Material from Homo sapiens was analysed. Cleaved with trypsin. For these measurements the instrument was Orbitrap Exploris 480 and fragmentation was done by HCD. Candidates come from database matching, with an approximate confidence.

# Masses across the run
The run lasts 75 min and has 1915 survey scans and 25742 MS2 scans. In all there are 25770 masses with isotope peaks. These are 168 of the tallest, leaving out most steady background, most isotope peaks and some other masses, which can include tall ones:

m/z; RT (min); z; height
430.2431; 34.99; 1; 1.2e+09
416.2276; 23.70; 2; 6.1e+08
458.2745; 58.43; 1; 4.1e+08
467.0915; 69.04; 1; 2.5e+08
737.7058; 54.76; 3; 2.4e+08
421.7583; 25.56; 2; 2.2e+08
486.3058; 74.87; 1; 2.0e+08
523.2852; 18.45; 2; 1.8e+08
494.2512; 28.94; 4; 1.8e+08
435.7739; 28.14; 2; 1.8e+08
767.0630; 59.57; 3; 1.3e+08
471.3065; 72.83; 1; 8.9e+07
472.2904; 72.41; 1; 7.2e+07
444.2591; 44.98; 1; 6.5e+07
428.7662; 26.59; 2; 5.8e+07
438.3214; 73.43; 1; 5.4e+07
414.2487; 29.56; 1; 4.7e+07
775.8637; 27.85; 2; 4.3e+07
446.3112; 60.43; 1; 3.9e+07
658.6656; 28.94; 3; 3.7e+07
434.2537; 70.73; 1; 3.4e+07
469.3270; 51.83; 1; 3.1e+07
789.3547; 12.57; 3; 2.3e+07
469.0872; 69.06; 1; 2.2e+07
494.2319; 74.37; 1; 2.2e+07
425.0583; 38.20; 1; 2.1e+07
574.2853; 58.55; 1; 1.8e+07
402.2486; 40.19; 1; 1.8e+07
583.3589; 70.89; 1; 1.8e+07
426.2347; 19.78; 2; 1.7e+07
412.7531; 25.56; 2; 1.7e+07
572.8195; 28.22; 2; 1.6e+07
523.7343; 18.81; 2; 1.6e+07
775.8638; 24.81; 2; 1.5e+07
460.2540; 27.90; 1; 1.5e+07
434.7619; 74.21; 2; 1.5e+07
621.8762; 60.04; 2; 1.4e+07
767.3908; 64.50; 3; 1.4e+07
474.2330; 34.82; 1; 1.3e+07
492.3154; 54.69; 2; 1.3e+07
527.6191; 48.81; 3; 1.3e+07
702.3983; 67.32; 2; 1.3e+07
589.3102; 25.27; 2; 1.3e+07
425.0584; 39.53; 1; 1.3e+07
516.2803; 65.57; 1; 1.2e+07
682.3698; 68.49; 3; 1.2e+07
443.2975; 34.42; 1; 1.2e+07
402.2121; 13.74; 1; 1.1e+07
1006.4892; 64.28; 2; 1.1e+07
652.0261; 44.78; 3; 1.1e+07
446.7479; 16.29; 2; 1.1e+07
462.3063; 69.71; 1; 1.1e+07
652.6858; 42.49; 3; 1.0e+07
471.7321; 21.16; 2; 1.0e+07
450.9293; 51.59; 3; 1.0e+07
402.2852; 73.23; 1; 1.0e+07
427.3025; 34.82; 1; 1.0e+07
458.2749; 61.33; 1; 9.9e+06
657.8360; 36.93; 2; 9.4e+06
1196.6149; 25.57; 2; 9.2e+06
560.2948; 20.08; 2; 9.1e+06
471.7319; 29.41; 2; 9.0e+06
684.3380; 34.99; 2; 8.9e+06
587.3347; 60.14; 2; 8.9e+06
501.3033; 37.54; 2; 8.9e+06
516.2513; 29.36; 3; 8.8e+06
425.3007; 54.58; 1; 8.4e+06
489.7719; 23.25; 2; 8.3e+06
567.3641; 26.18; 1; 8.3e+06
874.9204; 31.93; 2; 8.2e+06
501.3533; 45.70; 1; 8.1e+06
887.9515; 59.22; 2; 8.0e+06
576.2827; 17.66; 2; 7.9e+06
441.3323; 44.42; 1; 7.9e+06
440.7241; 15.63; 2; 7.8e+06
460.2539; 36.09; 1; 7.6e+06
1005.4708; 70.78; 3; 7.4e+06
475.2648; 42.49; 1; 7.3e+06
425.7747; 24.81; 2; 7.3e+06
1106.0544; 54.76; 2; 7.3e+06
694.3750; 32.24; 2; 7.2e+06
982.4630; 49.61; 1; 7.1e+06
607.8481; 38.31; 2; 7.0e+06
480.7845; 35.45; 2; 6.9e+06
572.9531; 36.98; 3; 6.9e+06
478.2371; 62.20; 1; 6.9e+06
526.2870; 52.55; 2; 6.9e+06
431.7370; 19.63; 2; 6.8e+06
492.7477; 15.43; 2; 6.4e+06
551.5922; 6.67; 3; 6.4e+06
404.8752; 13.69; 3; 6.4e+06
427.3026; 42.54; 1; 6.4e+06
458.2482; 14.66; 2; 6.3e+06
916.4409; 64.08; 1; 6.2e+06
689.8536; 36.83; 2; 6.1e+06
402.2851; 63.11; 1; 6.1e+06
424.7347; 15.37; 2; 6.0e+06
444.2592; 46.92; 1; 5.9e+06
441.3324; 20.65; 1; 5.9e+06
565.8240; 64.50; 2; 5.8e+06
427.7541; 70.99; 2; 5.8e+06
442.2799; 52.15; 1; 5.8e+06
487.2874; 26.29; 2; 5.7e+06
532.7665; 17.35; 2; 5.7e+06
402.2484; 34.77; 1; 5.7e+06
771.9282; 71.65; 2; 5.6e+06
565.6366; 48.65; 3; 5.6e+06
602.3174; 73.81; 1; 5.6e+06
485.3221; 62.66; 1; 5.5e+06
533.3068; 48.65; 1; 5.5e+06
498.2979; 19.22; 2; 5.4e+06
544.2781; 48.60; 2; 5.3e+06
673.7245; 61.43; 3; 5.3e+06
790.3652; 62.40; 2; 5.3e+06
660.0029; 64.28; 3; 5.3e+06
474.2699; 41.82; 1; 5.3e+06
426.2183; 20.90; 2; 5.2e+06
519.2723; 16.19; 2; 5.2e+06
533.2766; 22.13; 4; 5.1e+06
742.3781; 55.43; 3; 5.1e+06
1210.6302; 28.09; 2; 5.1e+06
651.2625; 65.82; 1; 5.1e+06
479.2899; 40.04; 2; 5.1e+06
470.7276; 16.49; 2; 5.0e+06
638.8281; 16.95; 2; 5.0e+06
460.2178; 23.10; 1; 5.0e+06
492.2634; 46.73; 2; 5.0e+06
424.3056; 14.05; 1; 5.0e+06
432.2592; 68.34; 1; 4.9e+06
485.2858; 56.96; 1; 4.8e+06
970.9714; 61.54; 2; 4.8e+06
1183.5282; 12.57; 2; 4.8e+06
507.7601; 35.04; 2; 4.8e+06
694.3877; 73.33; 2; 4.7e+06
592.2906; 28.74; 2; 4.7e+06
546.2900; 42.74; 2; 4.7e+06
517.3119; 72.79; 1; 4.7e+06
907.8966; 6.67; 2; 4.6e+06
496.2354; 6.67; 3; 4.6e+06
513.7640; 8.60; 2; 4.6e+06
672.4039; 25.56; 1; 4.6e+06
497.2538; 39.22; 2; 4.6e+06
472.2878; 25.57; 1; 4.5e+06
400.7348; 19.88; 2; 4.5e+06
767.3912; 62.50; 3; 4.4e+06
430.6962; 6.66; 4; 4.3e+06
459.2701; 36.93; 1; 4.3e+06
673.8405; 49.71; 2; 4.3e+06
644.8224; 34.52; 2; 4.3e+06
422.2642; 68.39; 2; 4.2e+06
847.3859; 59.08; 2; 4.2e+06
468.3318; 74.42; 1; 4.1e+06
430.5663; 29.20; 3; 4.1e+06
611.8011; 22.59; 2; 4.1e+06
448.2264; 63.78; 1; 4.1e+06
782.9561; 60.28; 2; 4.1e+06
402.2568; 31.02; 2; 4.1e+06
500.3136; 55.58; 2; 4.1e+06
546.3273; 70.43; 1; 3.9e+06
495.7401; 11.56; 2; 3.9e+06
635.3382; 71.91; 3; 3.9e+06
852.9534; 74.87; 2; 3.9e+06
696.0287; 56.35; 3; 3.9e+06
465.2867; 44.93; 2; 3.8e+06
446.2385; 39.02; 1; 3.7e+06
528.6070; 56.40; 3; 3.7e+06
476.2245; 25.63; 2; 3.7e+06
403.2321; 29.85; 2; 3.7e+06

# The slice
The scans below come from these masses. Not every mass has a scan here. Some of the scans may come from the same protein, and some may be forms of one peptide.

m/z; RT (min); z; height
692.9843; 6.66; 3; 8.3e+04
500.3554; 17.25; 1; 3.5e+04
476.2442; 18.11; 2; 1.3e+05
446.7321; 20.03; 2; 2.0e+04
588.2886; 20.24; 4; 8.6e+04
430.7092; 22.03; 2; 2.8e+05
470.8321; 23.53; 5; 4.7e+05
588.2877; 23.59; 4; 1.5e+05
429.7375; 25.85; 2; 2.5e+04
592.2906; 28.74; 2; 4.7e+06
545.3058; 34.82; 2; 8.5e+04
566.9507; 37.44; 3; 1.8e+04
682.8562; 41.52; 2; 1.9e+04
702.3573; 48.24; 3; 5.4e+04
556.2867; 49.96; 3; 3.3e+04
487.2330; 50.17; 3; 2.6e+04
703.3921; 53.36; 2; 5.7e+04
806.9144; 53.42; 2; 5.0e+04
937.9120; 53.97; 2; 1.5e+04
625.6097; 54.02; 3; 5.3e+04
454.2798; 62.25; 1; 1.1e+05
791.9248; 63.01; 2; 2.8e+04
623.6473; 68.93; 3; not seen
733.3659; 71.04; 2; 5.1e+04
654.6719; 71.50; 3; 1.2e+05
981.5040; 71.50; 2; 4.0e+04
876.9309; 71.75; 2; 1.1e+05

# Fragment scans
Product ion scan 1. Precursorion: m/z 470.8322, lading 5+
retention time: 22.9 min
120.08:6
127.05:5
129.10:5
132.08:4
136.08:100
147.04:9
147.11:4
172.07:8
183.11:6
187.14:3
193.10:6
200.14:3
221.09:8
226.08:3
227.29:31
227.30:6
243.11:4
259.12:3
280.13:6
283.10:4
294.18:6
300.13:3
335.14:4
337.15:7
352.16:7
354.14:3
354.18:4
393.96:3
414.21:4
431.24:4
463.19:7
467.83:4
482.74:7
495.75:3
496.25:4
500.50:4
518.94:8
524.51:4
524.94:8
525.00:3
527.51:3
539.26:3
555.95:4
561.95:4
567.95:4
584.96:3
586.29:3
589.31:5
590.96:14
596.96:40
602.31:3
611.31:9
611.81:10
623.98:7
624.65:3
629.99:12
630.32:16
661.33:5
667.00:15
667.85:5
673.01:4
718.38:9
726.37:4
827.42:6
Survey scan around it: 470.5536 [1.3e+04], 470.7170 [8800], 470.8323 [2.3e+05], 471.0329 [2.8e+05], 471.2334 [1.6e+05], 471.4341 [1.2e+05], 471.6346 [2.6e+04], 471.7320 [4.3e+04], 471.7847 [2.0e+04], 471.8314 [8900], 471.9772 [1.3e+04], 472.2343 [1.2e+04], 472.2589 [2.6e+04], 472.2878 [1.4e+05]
First choice: YGNQVSEHTLGTVHTHSAHFK
Assignment confidence: 99%
Competing matches: none
From: Amine oxidase [copper-containing] 3 (AOC3, Q16853)
Labelled peaks: [(147.11, "y1"), (294.18, "y2"), (431.24, "y3"), (589.31, "y5"), (726.37, "y6"), (827.42, "y7"), (414.21, "y7^2+"), (482.74, "y8^2+"), (611.31, "y11^2+"), (667.85, "y12^2+"), (718.38, "y13^2+"), (524.94, "y14^3+"), (567.95, "y15^3+"), (596.96, "y16^3+"), (629.99, "y17^3+"), (221.09, "b2"), (335.14, "b3"), (463.19, "b4"), (129.10, "y1-H2O"), (602.31, "y11-H2O^2+"), (193.10, "a2"), (172.07, "internal GN"), (243.11, "internal NQ"), (300.13, "internal GNQ"), (354.14, "internal SEH"), (120.08, "Imm-F"), (136.08, "Imm-Y"), (611.81, "y11^2+ isotope"), (630.32, "y17^3+ isotope")]

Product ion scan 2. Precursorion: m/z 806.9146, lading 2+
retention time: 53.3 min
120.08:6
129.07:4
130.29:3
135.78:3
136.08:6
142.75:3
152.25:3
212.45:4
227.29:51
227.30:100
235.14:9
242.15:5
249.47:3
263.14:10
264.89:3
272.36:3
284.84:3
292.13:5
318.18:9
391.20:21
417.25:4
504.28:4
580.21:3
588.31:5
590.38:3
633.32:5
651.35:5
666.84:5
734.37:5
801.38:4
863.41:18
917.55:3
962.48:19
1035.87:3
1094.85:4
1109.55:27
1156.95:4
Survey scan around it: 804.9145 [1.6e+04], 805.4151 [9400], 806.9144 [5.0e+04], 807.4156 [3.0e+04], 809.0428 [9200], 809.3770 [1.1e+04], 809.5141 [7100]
First choice: VYQLFVETTDVNGK
Assignment confidence: 99%
Competing matches: none
From: Cadherin-13 (CDH13, P55290)
Labelled peaks: [(318.18, "y3"), (417.25, "y4"), (633.32, "y6"), (734.37, "y7"), (863.41, "y8"), (962.48, "y9"), (1109.55, "y10"), (263.14, "b2"), (391.20, "b3"), (504.28, "b4"), (651.35, "b5"), (666.84, "y12-H2O^2+"), (235.14, "a2"), (242.15, "internal QL"), (292.13, "internal YQ"), (120.08, "Imm-F"), (136.08, "Imm-Y")]

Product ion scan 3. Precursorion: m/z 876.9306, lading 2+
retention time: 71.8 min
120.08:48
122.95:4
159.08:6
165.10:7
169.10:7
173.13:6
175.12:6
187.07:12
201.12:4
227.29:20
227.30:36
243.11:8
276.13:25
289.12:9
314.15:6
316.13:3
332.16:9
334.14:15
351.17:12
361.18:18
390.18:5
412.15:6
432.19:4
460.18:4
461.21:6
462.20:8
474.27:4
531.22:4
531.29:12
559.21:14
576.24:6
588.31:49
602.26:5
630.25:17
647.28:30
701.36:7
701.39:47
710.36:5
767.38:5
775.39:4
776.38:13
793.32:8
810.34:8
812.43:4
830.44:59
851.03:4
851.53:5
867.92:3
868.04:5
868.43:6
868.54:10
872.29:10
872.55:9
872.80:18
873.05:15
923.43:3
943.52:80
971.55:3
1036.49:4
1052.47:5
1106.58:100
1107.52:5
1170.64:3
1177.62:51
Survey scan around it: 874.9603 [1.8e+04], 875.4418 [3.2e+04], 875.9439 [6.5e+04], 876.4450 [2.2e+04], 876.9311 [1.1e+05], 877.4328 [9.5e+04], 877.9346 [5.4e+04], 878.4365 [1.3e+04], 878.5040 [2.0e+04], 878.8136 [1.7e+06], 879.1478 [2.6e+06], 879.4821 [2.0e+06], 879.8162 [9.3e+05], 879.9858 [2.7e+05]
First choice: DAFQNAYLELGGLGER
Assignment confidence: 99%
Competing matches: none
From: Sodium/potassium-transporting ATPase subunit alpha-1 (ATP1A1, P05023)
Labelled peaks: [(175.12, "y1"), (361.18, "y3"), (474.27, "y4"), (531.29, "y5"), (588.31, "y6"), (701.39, "y7"), (830.44, "y8"), (943.52, "y9"), (1106.58, "y10"), (1177.62, "y11"), (710.36, "y13^2+"), (187.07, "b2"), (334.14, "b3"), (462.20, "b4"), (576.24, "b5"), (647.28, "b6"), (810.34, "b7"), (923.43, "b8"), (1052.47, "b9"), (812.43, "y8-H2O"), (701.36, "y13-H2O^2+"), (775.39, "y14-NH3^2+"), (316.13, "b3-H2O"), (559.21, "b5-NH3"), (630.25, "b6-NH3"), (793.32, "b7-NH3"), (159.08, "a2"), (867.92, "precursor-H2O^2+"), (868.43, "precursor-NH3^2+"), (243.11, "internal QN"), (276.13, "internal FQ"), (314.15, "internal QNA"), (390.18, "internal FQN"), (461.21, "internal AFQN"), (120.08, "Imm-F")]

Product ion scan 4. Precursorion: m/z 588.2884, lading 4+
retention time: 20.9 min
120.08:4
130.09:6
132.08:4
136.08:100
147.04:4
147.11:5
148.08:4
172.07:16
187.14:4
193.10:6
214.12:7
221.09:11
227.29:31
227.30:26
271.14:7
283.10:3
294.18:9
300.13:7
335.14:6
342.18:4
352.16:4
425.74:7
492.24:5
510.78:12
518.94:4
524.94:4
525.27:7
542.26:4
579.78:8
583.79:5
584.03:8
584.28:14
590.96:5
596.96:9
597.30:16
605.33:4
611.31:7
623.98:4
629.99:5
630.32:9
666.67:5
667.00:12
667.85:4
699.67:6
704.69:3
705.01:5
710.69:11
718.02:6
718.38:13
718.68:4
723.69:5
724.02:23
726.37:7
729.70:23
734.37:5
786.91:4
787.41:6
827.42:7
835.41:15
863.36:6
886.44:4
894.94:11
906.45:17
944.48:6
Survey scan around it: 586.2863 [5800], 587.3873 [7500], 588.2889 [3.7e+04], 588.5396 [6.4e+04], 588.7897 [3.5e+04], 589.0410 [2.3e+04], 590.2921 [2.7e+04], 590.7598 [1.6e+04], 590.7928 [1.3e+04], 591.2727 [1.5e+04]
Same neutral mass as scan 1, at another charge, but 2 min earlier. The peaks in common include scan 1's y6, y7, y11^2+, y12^2+, y13^2+, y14^3+, y16^3+ and y17^3+.
First choice: YGNQVSEHTLGTVHTHSAHFK
Assignment confidence: 99%
Competing matches: none
From: Amine oxidase [copper-containing] 3 (AOC3, Q16853)
Labelled peaks: [(147.11, "y1"), (294.18, "y2"), (726.37, "y6"), (827.42, "y7"), (611.31, "y11^2+"), (667.85, "y12^2+"), (718.38, "y13^2+"), (786.91, "y14^2+"), (524.94, "y14^3+"), (894.94, "y16^2+"), (596.96, "y16^3+"), (944.48, "y17^2+"), (629.99, "y17^3+"), (710.69, "y19^3+"), (729.70, "y20^3+"), (221.09, "b2"), (335.14, "b3"), (542.26, "b15^3+"), (130.09, "y1-NH3"), (193.10, "a2"), (583.79, "precursor-H2O^4+"), (584.03, "precursor-NH3^4+"), (172.07, "internal GN"), (300.13, "internal GNQ"), (342.18, "internal NQV"), (120.08, "Imm-F"), (136.08, "Imm-Y"), (525.27, "y14^3+ isotope"), (584.28, "precursor-NH3^4+ isotope"), (597.30, "y16^3+ isotope"), (630.32, "y17^3+ isotope"), (787.41, "y14^2+ isotope")]

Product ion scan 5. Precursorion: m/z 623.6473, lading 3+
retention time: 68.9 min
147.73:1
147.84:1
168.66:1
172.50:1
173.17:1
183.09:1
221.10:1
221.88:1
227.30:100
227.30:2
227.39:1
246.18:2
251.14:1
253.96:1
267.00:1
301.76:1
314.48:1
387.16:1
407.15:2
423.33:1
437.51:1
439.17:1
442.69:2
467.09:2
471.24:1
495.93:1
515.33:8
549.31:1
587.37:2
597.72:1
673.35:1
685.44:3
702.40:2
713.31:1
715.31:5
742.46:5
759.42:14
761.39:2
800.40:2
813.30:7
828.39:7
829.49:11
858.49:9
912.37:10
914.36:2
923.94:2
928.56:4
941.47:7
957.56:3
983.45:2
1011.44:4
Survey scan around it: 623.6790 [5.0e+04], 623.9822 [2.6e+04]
First choice: M[+15.9949]SINAEEVVVGDLVEVK + a sodium ion in place of a proton (+21.982 Da) (site open)
Assignment confidence: 90%
Competing matches: none
From: Sodium/potassium-transporting ATPase subunit alpha-1 (ATP1A1, P05023)
Labelled peaks: [(246.18, "y2"), (587.37, "y5"), (702.40, "y6"), (759.42, "y7"), (858.49, "y8"), (957.56, "y9"), (761.39, "y14^2+"), (813.30, "b7"), (912.37, "b8"), (1011.44, "b9"), (983.45, "a9")]

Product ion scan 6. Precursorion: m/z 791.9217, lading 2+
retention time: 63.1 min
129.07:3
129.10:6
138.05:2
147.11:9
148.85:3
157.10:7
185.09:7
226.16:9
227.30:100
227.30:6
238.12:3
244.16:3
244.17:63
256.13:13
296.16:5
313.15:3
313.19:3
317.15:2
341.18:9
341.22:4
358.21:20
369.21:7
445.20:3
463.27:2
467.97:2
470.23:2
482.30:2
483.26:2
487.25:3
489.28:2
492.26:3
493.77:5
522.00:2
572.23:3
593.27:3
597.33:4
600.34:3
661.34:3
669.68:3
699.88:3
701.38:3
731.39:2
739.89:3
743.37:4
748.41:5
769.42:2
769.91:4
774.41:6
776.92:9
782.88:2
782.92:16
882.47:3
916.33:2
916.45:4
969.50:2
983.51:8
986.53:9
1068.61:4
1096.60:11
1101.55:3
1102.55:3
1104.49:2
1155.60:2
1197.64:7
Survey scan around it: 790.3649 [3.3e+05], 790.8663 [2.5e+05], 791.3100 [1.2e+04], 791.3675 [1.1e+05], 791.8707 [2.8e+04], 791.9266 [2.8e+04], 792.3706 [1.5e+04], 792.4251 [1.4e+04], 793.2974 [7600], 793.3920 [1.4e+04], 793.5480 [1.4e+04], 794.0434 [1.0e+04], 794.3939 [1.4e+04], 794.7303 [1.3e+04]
First choice: SPALLDRETLENPK
Assignment confidence: 99%
Competing matches: none
From: Cadherin-13 (CDH13, P55290)
Labelled peaks: [(147.11, "y1"), (244.17, "y2"), (358.21, "y3"), (487.25, "y4"), (600.34, "y5"), (701.38, "y6"), (986.53, "y8"), (493.77, "y8^2+"), (1101.55, "y9"), (699.88, "y12^2+"), (748.41, "y13^2+"), (185.09, "b2"), (256.13, "b3"), (369.21, "b4"), (482.30, "b5"), (597.33, "b6"), (882.47, "b8"), (983.51, "b9"), (492.26, "b9^2+"), (1096.60, "b10"), (129.10, "y1-H2O"), (226.16, "y2-H2O"), (341.18, "y3-NH3"), (470.23, "y4-NH3"), (969.50, "y8-NH3"), (739.89, "y13-NH3^2+"), (238.12, "b3-H2O"), (483.26, "b9-H2O^2+"), (661.34, "b12-H2O^2+"), (157.10, "a2"), (341.22, "a4"), (1068.61, "a10"), (782.92, "precursor-H2O^2+"), (1102.55, "y9 isotope")]

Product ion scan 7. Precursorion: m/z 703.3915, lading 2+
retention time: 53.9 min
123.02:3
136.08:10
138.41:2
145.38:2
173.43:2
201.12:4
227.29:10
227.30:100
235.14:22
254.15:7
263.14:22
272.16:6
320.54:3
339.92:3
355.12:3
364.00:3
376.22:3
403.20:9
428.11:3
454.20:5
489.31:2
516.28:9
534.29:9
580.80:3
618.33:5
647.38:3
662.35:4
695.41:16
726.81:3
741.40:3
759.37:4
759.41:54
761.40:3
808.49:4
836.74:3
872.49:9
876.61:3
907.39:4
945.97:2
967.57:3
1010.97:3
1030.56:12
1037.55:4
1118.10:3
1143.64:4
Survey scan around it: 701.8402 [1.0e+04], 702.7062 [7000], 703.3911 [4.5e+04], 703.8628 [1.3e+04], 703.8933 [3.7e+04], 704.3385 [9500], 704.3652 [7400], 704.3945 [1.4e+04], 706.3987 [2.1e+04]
First choice: YVISAIPPTLGM[+15.9949]K
Assignment confidence: 90%
Competing matches: none
From: Amine oxidase [flavin-containing] B (MAOB, P27338)
Labelled peaks: [(662.35, "y6"), (759.41, "y7"), (872.49, "y8"), (1030.56, "y10"), (1143.64, "y11"), (263.14, "b2"), (376.22, "b3"), (534.29, "b5"), (647.38, "b6"), (695.41, "y7-CH4SO"), (741.40, "y7-H2O"), (808.49, "y8-CH4SO"), (516.28, "b5-H2O"), (235.14, "a2"), (201.12, "internal IS"), (254.15, "internal ISA-H2O"), (272.16, "internal ISA"), (136.08, "Imm-Y")]

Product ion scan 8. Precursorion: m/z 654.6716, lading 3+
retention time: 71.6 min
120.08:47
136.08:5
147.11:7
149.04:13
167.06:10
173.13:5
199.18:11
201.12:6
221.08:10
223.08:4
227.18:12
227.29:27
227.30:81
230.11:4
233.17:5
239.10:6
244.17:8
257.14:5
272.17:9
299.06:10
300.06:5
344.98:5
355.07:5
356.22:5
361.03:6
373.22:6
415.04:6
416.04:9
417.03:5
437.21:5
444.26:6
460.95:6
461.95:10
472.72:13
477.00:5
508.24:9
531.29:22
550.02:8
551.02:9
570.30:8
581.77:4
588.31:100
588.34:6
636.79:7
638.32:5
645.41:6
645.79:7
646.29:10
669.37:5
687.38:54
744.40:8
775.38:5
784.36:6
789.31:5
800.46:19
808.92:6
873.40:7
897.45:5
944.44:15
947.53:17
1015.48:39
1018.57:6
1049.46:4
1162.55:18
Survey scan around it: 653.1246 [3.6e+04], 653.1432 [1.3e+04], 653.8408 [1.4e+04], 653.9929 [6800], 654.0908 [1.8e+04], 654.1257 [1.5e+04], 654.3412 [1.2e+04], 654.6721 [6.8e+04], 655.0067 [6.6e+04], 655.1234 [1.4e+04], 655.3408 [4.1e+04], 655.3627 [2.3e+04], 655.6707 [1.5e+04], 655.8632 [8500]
First choice: LLEMEEQAAFLVGSATPR
Assignment confidence: 99%
Competing matches: none
From: Amine oxidase [copper-containing] 3 (AOC3, Q16853)
Labelled peaks: [(272.17, "y2"), (373.22, "y3"), (444.26, "y4"), (531.29, "y5"), (588.31, "y6"), (687.38, "y7"), (800.46, "y8"), (947.53, "y9"), (1018.57, "y10"), (227.18, "b2"), (356.22, "b3"), (873.40, "b7"), (944.44, "b8"), (1015.48, "b9"), (1162.55, "b10"), (257.14, "y5-H2O^2+"), (570.30, "y6-H2O"), (669.37, "y7-H2O"), (199.18, "a2"), (120.08, "Imm-F")]

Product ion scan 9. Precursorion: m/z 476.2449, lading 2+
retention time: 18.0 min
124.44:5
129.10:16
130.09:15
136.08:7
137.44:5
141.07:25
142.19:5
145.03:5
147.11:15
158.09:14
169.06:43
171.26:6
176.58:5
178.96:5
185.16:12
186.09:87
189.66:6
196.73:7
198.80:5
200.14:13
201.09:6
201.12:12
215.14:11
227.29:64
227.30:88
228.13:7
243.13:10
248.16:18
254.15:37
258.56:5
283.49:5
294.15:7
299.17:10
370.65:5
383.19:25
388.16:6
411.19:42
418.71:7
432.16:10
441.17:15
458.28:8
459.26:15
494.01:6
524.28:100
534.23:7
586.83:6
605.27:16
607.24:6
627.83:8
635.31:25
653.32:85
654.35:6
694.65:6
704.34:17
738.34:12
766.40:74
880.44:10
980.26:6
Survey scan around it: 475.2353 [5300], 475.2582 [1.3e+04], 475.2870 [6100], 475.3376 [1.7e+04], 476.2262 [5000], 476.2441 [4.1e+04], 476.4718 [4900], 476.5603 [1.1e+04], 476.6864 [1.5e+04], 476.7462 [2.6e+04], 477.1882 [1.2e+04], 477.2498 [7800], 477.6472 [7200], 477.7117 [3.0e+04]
First choice: ANLEIM[+31.9898]TK
Assignment confidence: 90%
Competing matches: none
From: HLA class II histocompatibility antigen, DR alpha chain (HLA-DRA, P01903)
Labelled peaks: [(147.11, "y1"), (248.16, "y2"), (411.19, "y3"), (524.28, "y4"), (653.32, "y5"), (766.40, "y6"), (880.44, "y7"), (186.09, "b2"), (299.17, "b3"), (129.10, "y1-H2O"), (130.09, "y1-NH3"), (635.31, "y5-H2O"), (169.06, "b2-NH3"), (158.09, "a2"), (200.14, "internal NL-CO"), (215.14, "internal LE-CO"), (228.13, "internal NL"), (243.13, "internal LE")]

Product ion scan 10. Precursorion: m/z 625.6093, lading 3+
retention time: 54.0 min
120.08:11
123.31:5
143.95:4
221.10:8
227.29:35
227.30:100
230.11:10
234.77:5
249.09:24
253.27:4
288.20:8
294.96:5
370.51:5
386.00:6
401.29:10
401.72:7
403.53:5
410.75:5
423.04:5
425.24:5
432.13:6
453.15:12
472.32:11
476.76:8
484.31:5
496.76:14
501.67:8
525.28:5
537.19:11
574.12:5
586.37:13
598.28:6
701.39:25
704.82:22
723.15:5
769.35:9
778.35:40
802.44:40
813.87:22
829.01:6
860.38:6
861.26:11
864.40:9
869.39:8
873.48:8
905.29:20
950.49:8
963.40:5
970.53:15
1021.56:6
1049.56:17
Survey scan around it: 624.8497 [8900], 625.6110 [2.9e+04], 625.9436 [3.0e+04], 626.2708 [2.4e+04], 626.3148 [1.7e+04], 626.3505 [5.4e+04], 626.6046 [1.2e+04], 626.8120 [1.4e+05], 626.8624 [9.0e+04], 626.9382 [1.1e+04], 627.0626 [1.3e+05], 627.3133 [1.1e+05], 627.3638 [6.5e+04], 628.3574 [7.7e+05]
First choice: M[+15.9949]TAFDADDPATDNALLR, carrying a sodium ion in place of a proton (+21.982 Da) at an undetermined site
Assignment confidence: 90%
Competing matches: none
From: Cadherin-13 (CDH13, P55290)
Labelled peaks: [(288.20, "y2"), (401.29, "y3"), (472.32, "y4"), (586.37, "y5"), (701.39, "y6"), (802.44, "y7"), (401.72, "y7^2+"), (873.48, "y8"), (970.53, "y9"), (704.82, "y13^2+"), (778.35, "y14^2+"), (813.87, "y15^2+"), (864.40, "y16^2+"), (249.09, "b2"), (905.29, "b8"), (476.76, "y9-H2O^2+"), (769.35, "y14-H2O^2+"), (221.10, "a2"), (120.08, "Imm-F")]

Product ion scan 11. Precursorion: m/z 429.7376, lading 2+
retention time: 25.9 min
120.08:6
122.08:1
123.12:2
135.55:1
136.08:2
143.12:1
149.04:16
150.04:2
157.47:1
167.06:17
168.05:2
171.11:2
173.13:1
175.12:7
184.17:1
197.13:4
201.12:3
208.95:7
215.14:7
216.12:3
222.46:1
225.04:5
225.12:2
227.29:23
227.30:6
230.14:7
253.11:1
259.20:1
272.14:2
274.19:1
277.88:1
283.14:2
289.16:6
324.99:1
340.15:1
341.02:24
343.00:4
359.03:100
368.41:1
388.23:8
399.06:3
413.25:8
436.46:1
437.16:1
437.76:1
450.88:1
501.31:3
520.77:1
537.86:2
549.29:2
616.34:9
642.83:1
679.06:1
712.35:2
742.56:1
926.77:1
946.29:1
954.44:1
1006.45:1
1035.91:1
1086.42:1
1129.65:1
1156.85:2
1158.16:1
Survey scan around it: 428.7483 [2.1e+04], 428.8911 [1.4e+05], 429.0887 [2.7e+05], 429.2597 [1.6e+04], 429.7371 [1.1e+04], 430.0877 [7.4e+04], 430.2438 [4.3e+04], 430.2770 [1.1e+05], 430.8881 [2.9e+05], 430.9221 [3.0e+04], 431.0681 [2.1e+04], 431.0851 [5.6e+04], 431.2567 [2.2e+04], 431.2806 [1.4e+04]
First choice: EIDLVNR
Assignment confidence: 90%
Competing matches: none
From: Caveolin-1 (CAV1, Q03135) (or a close relative)
Labelled peaks: [(175.12, "y1"), (289.16, "y2"), (388.23, "y3"), (501.31, "y4"), (616.34, "y5"), (272.14, "y2-NH3"), (225.12, "b2-H2O"), (340.15, "b3-H2O"), (215.14, "a2")]

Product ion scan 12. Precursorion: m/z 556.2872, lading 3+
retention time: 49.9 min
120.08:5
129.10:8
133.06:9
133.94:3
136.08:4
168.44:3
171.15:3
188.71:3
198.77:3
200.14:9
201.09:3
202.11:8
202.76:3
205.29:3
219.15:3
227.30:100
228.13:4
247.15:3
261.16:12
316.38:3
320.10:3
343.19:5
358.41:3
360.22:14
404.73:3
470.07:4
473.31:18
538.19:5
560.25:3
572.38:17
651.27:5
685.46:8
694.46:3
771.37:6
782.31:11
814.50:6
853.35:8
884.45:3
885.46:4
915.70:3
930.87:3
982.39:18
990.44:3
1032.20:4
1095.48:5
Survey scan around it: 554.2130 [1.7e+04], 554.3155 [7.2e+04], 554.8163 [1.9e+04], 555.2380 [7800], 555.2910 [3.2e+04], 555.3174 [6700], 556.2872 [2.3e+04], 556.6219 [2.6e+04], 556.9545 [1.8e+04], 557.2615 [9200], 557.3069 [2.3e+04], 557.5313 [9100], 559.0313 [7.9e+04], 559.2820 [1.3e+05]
First choice: TPHAEDMAELVIVGGK
Assignment confidence: 99%
Competing matches: none
From: Cadherin-13 (CDH13, P55290)
Labelled peaks: [(261.16, "y3"), (360.22, "y4"), (473.31, "y5"), (572.38, "y6"), (685.46, "y7"), (814.50, "y8"), (651.27, "b6"), (782.31, "b7"), (853.35, "b8"), (982.39, "b9"), (1095.48, "b10"), (129.10, "y1-H2O")]

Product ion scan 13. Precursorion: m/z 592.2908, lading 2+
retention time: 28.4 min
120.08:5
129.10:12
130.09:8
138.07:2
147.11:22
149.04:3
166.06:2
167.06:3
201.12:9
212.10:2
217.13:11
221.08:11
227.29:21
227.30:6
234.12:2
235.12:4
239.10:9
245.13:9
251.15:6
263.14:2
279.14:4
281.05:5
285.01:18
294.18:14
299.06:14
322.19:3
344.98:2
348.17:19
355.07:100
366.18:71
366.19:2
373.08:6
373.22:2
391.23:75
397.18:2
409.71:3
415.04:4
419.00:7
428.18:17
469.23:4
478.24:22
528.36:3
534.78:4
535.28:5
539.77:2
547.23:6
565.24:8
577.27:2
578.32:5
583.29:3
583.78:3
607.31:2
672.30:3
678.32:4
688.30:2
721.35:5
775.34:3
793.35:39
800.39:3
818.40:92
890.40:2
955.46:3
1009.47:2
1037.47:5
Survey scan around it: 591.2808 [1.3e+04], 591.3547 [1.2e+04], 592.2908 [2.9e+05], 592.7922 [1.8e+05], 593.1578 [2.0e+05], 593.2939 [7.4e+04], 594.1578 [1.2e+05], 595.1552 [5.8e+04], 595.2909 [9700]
First choice: DLHPNTDPFK
Assignment confidence: 99%
Competing matches: none
From: Cadherin-13 (CDH13, P55290)
Labelled peaks: [(147.11, "y1"), (294.18, "y2"), (391.23, "y3"), (607.31, "y5"), (721.35, "y6"), (818.40, "y7"), (409.71, "y7^2+"), (955.46, "y8"), (478.24, "y8^2+"), (534.78, "y9^2+"), (366.18, "b3"), (577.27, "b5"), (678.32, "b6"), (793.35, "b7"), (397.18, "b7^2+"), (890.40, "b8"), (1037.47, "b9"), (129.10, "y1-H2O"), (130.09, "y1-NH3"), (373.22, "y3-H2O"), (800.39, "y7-H2O"), (469.23, "y8-H2O^2+"), (348.17, "b3-H2O"), (775.34, "b7-H2O"), (201.12, "a2"), (1009.47, "a9"), (583.29, "precursor-H2O^2+"), (583.78, "precursor-NH3^2+"), (212.10, "internal PN"), (217.13, "internal PF-CO"), (235.12, "internal HP"), (245.13, "internal PF"), (251.15, "internal LH"), (428.18, "internal PNTD"), (672.30, "internal PNTDPF"), (120.08, "Imm-F"), (535.28, "y9^2+ isotope")]

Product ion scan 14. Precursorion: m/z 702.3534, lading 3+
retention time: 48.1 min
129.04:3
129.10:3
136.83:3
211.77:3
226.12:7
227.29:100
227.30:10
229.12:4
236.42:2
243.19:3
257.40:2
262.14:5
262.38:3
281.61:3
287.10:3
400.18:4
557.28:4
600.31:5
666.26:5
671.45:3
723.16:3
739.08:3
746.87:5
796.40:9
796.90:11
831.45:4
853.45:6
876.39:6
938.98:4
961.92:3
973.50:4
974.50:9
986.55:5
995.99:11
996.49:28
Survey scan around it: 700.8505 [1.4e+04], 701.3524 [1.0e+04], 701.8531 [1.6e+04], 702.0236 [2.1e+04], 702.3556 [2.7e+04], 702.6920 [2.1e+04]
First choice: IDGN[+0.9840]LVVRPYTPISSDDDK
Assignment confidence: 35%
Competing matches: none of these - 65%
From: NADH-cytochrome b5 reductase 3 (CYB5R3, P00387), if the peptide is right
Labelled peaks: [(262.14, "y2"), (666.26, "y6"), (876.39, "y8"), (746.87, "y13^2+"), (796.40, "y14^2+"), (938.98, "y17^2+"), (996.49, "y18^2+"), (229.12, "b2"), (129.10, "y1-H2O"), (281.61, "y5-NH3^2+"), (796.90, "y14^2+ isotope")]

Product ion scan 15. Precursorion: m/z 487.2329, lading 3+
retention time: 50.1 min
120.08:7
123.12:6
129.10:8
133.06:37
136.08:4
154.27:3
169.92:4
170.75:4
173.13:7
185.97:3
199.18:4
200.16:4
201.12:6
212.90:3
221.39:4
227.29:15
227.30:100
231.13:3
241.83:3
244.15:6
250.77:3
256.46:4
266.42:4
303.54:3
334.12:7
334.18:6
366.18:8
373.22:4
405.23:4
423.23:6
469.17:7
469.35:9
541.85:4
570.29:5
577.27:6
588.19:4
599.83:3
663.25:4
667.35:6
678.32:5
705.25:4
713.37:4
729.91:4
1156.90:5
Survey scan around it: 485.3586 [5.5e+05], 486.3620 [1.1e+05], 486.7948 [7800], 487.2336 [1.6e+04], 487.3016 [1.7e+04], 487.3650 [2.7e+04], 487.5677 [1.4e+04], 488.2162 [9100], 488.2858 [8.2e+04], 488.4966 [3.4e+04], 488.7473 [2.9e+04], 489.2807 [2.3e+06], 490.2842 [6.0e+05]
Relative to scan 13, this peptide measures about 276.11 Da heavier. Shared peaks include scan 13's b3, b5 and b6. Moved by the same mass: that scan's y1 to 423.23 (y3 here), y2 to 570.29 (y4 here), y3 to 667.35 (y5 here).
First choice: DLHPNTDPFKFE
Assignment confidence: 99%
Competing matches: none
From: Cadherin-13 (CDH13, P55290)
Labelled peaks: [(423.23, "y3"), (570.29, "y4"), (667.35, "y5"), (334.18, "y5^2+"), (366.18, "b3"), (577.27, "b5"), (678.32, "b6"), (201.12, "a2"), (120.08, "Imm-F")]

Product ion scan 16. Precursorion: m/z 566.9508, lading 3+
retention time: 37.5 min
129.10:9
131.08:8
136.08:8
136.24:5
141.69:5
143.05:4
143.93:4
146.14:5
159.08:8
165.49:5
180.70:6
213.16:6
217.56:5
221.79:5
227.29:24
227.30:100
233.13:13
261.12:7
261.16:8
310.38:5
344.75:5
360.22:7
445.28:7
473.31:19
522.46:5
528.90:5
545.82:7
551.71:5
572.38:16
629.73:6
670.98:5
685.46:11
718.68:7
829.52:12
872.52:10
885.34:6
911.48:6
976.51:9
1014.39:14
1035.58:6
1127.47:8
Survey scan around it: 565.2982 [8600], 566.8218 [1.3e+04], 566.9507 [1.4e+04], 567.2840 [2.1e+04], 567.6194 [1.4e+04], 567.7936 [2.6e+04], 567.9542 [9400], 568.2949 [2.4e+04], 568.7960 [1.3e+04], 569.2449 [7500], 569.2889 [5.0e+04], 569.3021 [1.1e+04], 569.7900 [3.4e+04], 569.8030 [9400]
First choice: TP[+15.9949]HAEDM[+15.9949]AELVIVGGK
Assignment confidence: 30%
Competing matches: none of these - 70%
From: Cadherin-13 (CDH13, P55290), if the peptide is right
Labelled peaks: [(261.16, "y3"), (131.08, "y3^2+"), (360.22, "y4"), (473.31, "y5"), (572.38, "y6"), (685.46, "y7"), (885.34, "b8"), (1014.39, "b9"), (1127.47, "b10"), (129.10, "y1-H2O")]

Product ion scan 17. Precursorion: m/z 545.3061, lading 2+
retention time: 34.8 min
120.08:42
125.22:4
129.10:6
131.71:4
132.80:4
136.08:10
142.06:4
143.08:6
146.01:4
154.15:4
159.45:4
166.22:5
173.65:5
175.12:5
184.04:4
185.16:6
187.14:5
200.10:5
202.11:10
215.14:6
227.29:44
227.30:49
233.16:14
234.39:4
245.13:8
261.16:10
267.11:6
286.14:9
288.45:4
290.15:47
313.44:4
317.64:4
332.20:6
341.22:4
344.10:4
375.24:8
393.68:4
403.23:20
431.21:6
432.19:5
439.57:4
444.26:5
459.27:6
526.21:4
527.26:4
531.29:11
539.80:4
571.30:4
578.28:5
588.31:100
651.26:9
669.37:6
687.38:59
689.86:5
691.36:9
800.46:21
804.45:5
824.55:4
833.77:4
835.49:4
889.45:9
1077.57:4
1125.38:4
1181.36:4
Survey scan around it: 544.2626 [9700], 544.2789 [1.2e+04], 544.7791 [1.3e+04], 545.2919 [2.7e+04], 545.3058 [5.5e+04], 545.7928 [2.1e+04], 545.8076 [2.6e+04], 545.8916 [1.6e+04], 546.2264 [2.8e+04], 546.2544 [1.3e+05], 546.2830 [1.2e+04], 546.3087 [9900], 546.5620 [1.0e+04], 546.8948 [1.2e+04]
Relative to scan 8, this peptide measures about 872.40 Da lighter. Shared peaks include that scan's y4, y5, y6, y7 and y8. Shifted by that mass: scan 8's b9 to 143.08 (b2 here), b10 to 290.15 (b3 here).
First choice: AAFLVGSATPR
Assignment confidence: 99%
Competing matches: none
From: Amine oxidase [copper-containing] 3 (AOC3, Q16853)
Labelled peaks: [(175.12, "y1"), (444.26, "y4"), (531.29, "y5"), (588.31, "y6"), (687.38, "y7"), (800.46, "y8"), (143.08, "b2"), (290.15, "b3"), (403.23, "b4"), (669.37, "y7-H2O"), (375.24, "a4"), (233.16, "internal FL-CO"), (261.16, "internal FL"), (332.20, "internal AFL"), (120.08, "Imm-F")]

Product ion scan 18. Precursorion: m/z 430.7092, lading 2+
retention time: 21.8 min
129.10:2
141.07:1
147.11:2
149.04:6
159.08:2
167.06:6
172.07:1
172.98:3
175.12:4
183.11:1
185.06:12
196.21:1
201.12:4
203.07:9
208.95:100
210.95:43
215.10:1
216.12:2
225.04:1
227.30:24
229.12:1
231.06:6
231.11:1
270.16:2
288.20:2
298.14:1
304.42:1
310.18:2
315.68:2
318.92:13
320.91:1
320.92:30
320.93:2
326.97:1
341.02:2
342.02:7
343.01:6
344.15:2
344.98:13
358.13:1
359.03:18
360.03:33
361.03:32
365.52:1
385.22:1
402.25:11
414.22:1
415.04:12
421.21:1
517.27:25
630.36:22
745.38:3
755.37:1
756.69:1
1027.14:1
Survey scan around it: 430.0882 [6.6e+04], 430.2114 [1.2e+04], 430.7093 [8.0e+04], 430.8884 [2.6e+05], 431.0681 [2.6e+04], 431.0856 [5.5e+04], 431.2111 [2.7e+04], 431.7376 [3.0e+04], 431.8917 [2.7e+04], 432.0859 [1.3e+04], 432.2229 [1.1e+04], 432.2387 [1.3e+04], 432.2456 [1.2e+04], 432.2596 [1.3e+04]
First choice: DDLDNIR
Assignment confidence: 99%
Competing matches: none
From: Integrin beta-5 (ITGB5, P18084)
Labelled peaks: [(175.12, "y1"), (288.20, "y2"), (402.25, "y3"), (517.27, "y4"), (630.36, "y5"), (315.68, "y5^2+"), (745.38, "y6"), (231.06, "b2"), (344.15, "b3"), (385.22, "y3-NH3"), (203.07, "a2")]

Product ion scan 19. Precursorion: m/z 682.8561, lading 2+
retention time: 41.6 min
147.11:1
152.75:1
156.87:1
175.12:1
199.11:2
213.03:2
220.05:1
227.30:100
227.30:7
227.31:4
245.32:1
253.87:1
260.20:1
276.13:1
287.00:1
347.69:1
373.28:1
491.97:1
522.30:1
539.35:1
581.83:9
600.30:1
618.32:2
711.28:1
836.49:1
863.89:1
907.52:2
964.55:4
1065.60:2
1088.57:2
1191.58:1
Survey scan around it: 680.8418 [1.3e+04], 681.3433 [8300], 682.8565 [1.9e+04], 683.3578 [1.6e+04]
First choice: DSPTGANSYVIIK
Assignment confidence: 90%
Competing matches: none
From: Calpain-5 (CAPN5, O15484)
Labelled peaks: [(147.11, "y1"), (260.20, "y2"), (373.28, "y3"), (836.49, "y7"), (907.52, "y8"), (964.55, "y9"), (1065.60, "y10"), (581.83, "y11^2+")]

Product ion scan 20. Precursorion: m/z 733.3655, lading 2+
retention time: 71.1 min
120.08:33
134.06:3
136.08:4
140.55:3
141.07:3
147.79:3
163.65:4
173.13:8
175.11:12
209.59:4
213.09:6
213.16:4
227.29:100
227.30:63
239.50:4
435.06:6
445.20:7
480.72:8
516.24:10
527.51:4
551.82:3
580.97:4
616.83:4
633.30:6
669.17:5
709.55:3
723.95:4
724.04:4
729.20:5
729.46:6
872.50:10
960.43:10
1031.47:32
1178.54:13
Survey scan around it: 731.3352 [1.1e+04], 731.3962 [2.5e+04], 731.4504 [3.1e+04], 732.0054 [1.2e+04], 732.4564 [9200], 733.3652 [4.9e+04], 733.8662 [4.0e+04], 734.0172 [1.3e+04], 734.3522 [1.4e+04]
First choice: LLEM[+15.9949]EEQAAFLVG
Assignment confidence: 90%
Competing matches: none
From: Amine oxidase [copper-containing] 3 (AOC3, Q16853)
Labelled peaks: [(175.11, "y2"), (960.43, "b8"), (1031.47, "b9"), (1178.54, "b10"), (120.08, "Imm-F")]

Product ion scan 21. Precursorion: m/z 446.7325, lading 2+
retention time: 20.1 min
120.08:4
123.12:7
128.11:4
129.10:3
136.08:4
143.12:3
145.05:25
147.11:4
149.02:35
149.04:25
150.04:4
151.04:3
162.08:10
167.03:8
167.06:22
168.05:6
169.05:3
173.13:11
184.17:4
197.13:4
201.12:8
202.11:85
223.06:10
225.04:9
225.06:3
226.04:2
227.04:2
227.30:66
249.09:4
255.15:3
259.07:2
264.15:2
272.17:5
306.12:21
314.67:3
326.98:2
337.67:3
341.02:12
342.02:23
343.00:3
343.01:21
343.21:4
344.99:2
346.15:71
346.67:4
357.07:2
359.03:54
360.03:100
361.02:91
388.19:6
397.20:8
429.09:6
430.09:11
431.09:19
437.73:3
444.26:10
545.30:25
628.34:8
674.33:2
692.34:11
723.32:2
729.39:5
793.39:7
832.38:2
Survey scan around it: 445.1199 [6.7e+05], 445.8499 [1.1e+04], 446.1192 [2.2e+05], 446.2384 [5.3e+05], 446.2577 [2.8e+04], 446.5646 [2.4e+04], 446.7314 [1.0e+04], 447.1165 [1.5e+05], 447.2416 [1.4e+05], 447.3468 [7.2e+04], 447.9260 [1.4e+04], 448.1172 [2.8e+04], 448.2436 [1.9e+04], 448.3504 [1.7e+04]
First choice: VTM[+15.9949]TTAPR
Assignment confidence: 90%
Competing matches: none
From: Amine oxidase [copper-containing] 3 (AOC3, Q16853)
Labelled peaks: [(272.17, "y2"), (343.21, "y3"), (444.26, "y4"), (545.30, "y5"), (692.34, "y6"), (346.67, "y6^2+"), (793.39, "y7"), (397.20, "y7^2+"), (201.12, "b2"), (255.15, "y2-NH3"), (264.15, "y5-H2O^2+"), (628.34, "y6-CH4SO"), (674.33, "y6-H2O"), (314.67, "y6-CH4SO^2+"), (337.67, "y6-H2O^2+"), (729.39, "y7-CH4SO"), (388.19, "y7-H2O^2+"), (173.13, "a2"), (437.73, "precursor-H2O^2+")]

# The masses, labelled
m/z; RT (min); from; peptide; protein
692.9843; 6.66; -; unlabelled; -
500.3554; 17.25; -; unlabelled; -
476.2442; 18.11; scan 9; ANLEIM[+31.9898]TK; HLA-DRA
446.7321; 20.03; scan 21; VTM[+15.9949]TTAPR; AOC3
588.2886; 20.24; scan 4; YGNQVSEHTLGTVHTHSAHFK; AOC3
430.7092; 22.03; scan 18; DDLDNIR; ITGB5
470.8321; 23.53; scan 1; YGNQVSEHTLGTVHTHSAHFK; AOC3
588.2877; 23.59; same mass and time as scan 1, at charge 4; YGNQVSEHTLGTVHTHSAHFK; AOC3
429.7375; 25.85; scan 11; EIDLVNR; CAV1 (or a close relative)
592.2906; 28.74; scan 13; DLHPNTDPFK; CDH13
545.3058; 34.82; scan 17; AAFLVGSATPR; AOC3
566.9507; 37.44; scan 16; TP[+15.9949]HAEDM[+15.9949]AELVIVGGK (only a guess); CDH13, if the peptide is right
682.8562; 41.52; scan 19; DSPTGANSYVIIK; CAPN5
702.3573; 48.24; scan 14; IDGN[+0.9840]LVVRPYTPISSDDDK (only a guess); CYB5R3, if the peptide is right
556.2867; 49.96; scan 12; TPHAEDMAELVIVGGK; CDH13
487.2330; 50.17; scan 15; DLHPNTDPFKFE; CDH13
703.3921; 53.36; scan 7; YVISAIPPTLGM[+15.9949]K; MAOB
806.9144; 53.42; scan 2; VYQLFVETTDVNGK; CDH13
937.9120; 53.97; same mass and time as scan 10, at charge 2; M[+15.9949]TAFDADDPATDNALLR, carrying a sodium ion in place of a proton (+21.982 Da) at an undetermined site; CDH13
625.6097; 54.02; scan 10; M[+15.9949]TAFDADDPATDNALLR with a sodium ion in place of a proton (+21.982 Da); the site is not settled; CDH13
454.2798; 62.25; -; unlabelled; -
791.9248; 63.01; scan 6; SPALLDRETLENPK; CDH13
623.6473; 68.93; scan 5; M[+15.9949]SINAEEVVVGDLVEVK + a sodium ion in place of a proton (+21.982 Da) (site open); ATP1A1
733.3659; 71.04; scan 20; LLEM[+15.9949]EEQAAFLVG; AOC3
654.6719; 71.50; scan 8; LLEMEEQAAFLVGSATPR; AOC3
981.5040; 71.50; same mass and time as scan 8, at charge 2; LLEMEEQAAFLVGSATPR; AOC3
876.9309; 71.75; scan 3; DAFQNAYLELGGLGER; ATP1A1

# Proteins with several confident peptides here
- Scans 1, 4, 8, 17, 20 and 21: 5 peptides of Amine oxidase [copper-containing] 3 (AOC3, Q16853). These scans cover residues 209-216, 507-527 and 568-585 of its 763 residues.
- Scans 2, 6, 10, 12, 13 and 15: 6 peptides of Cadherin-13 (CDH13, P55290). These scans cover residues 100-115, 210-223, 267-283, 313-326 and 610-621 of its 713 residues. Scan 16 may belong here too.
- Scans 3 and 5: 2 peptides of Sodium/potassium-transporting ATPase subunit alpha-1 (ATP1A1, P05023). These scans cover residues 178-194 and 536-551 of its 1023 residues.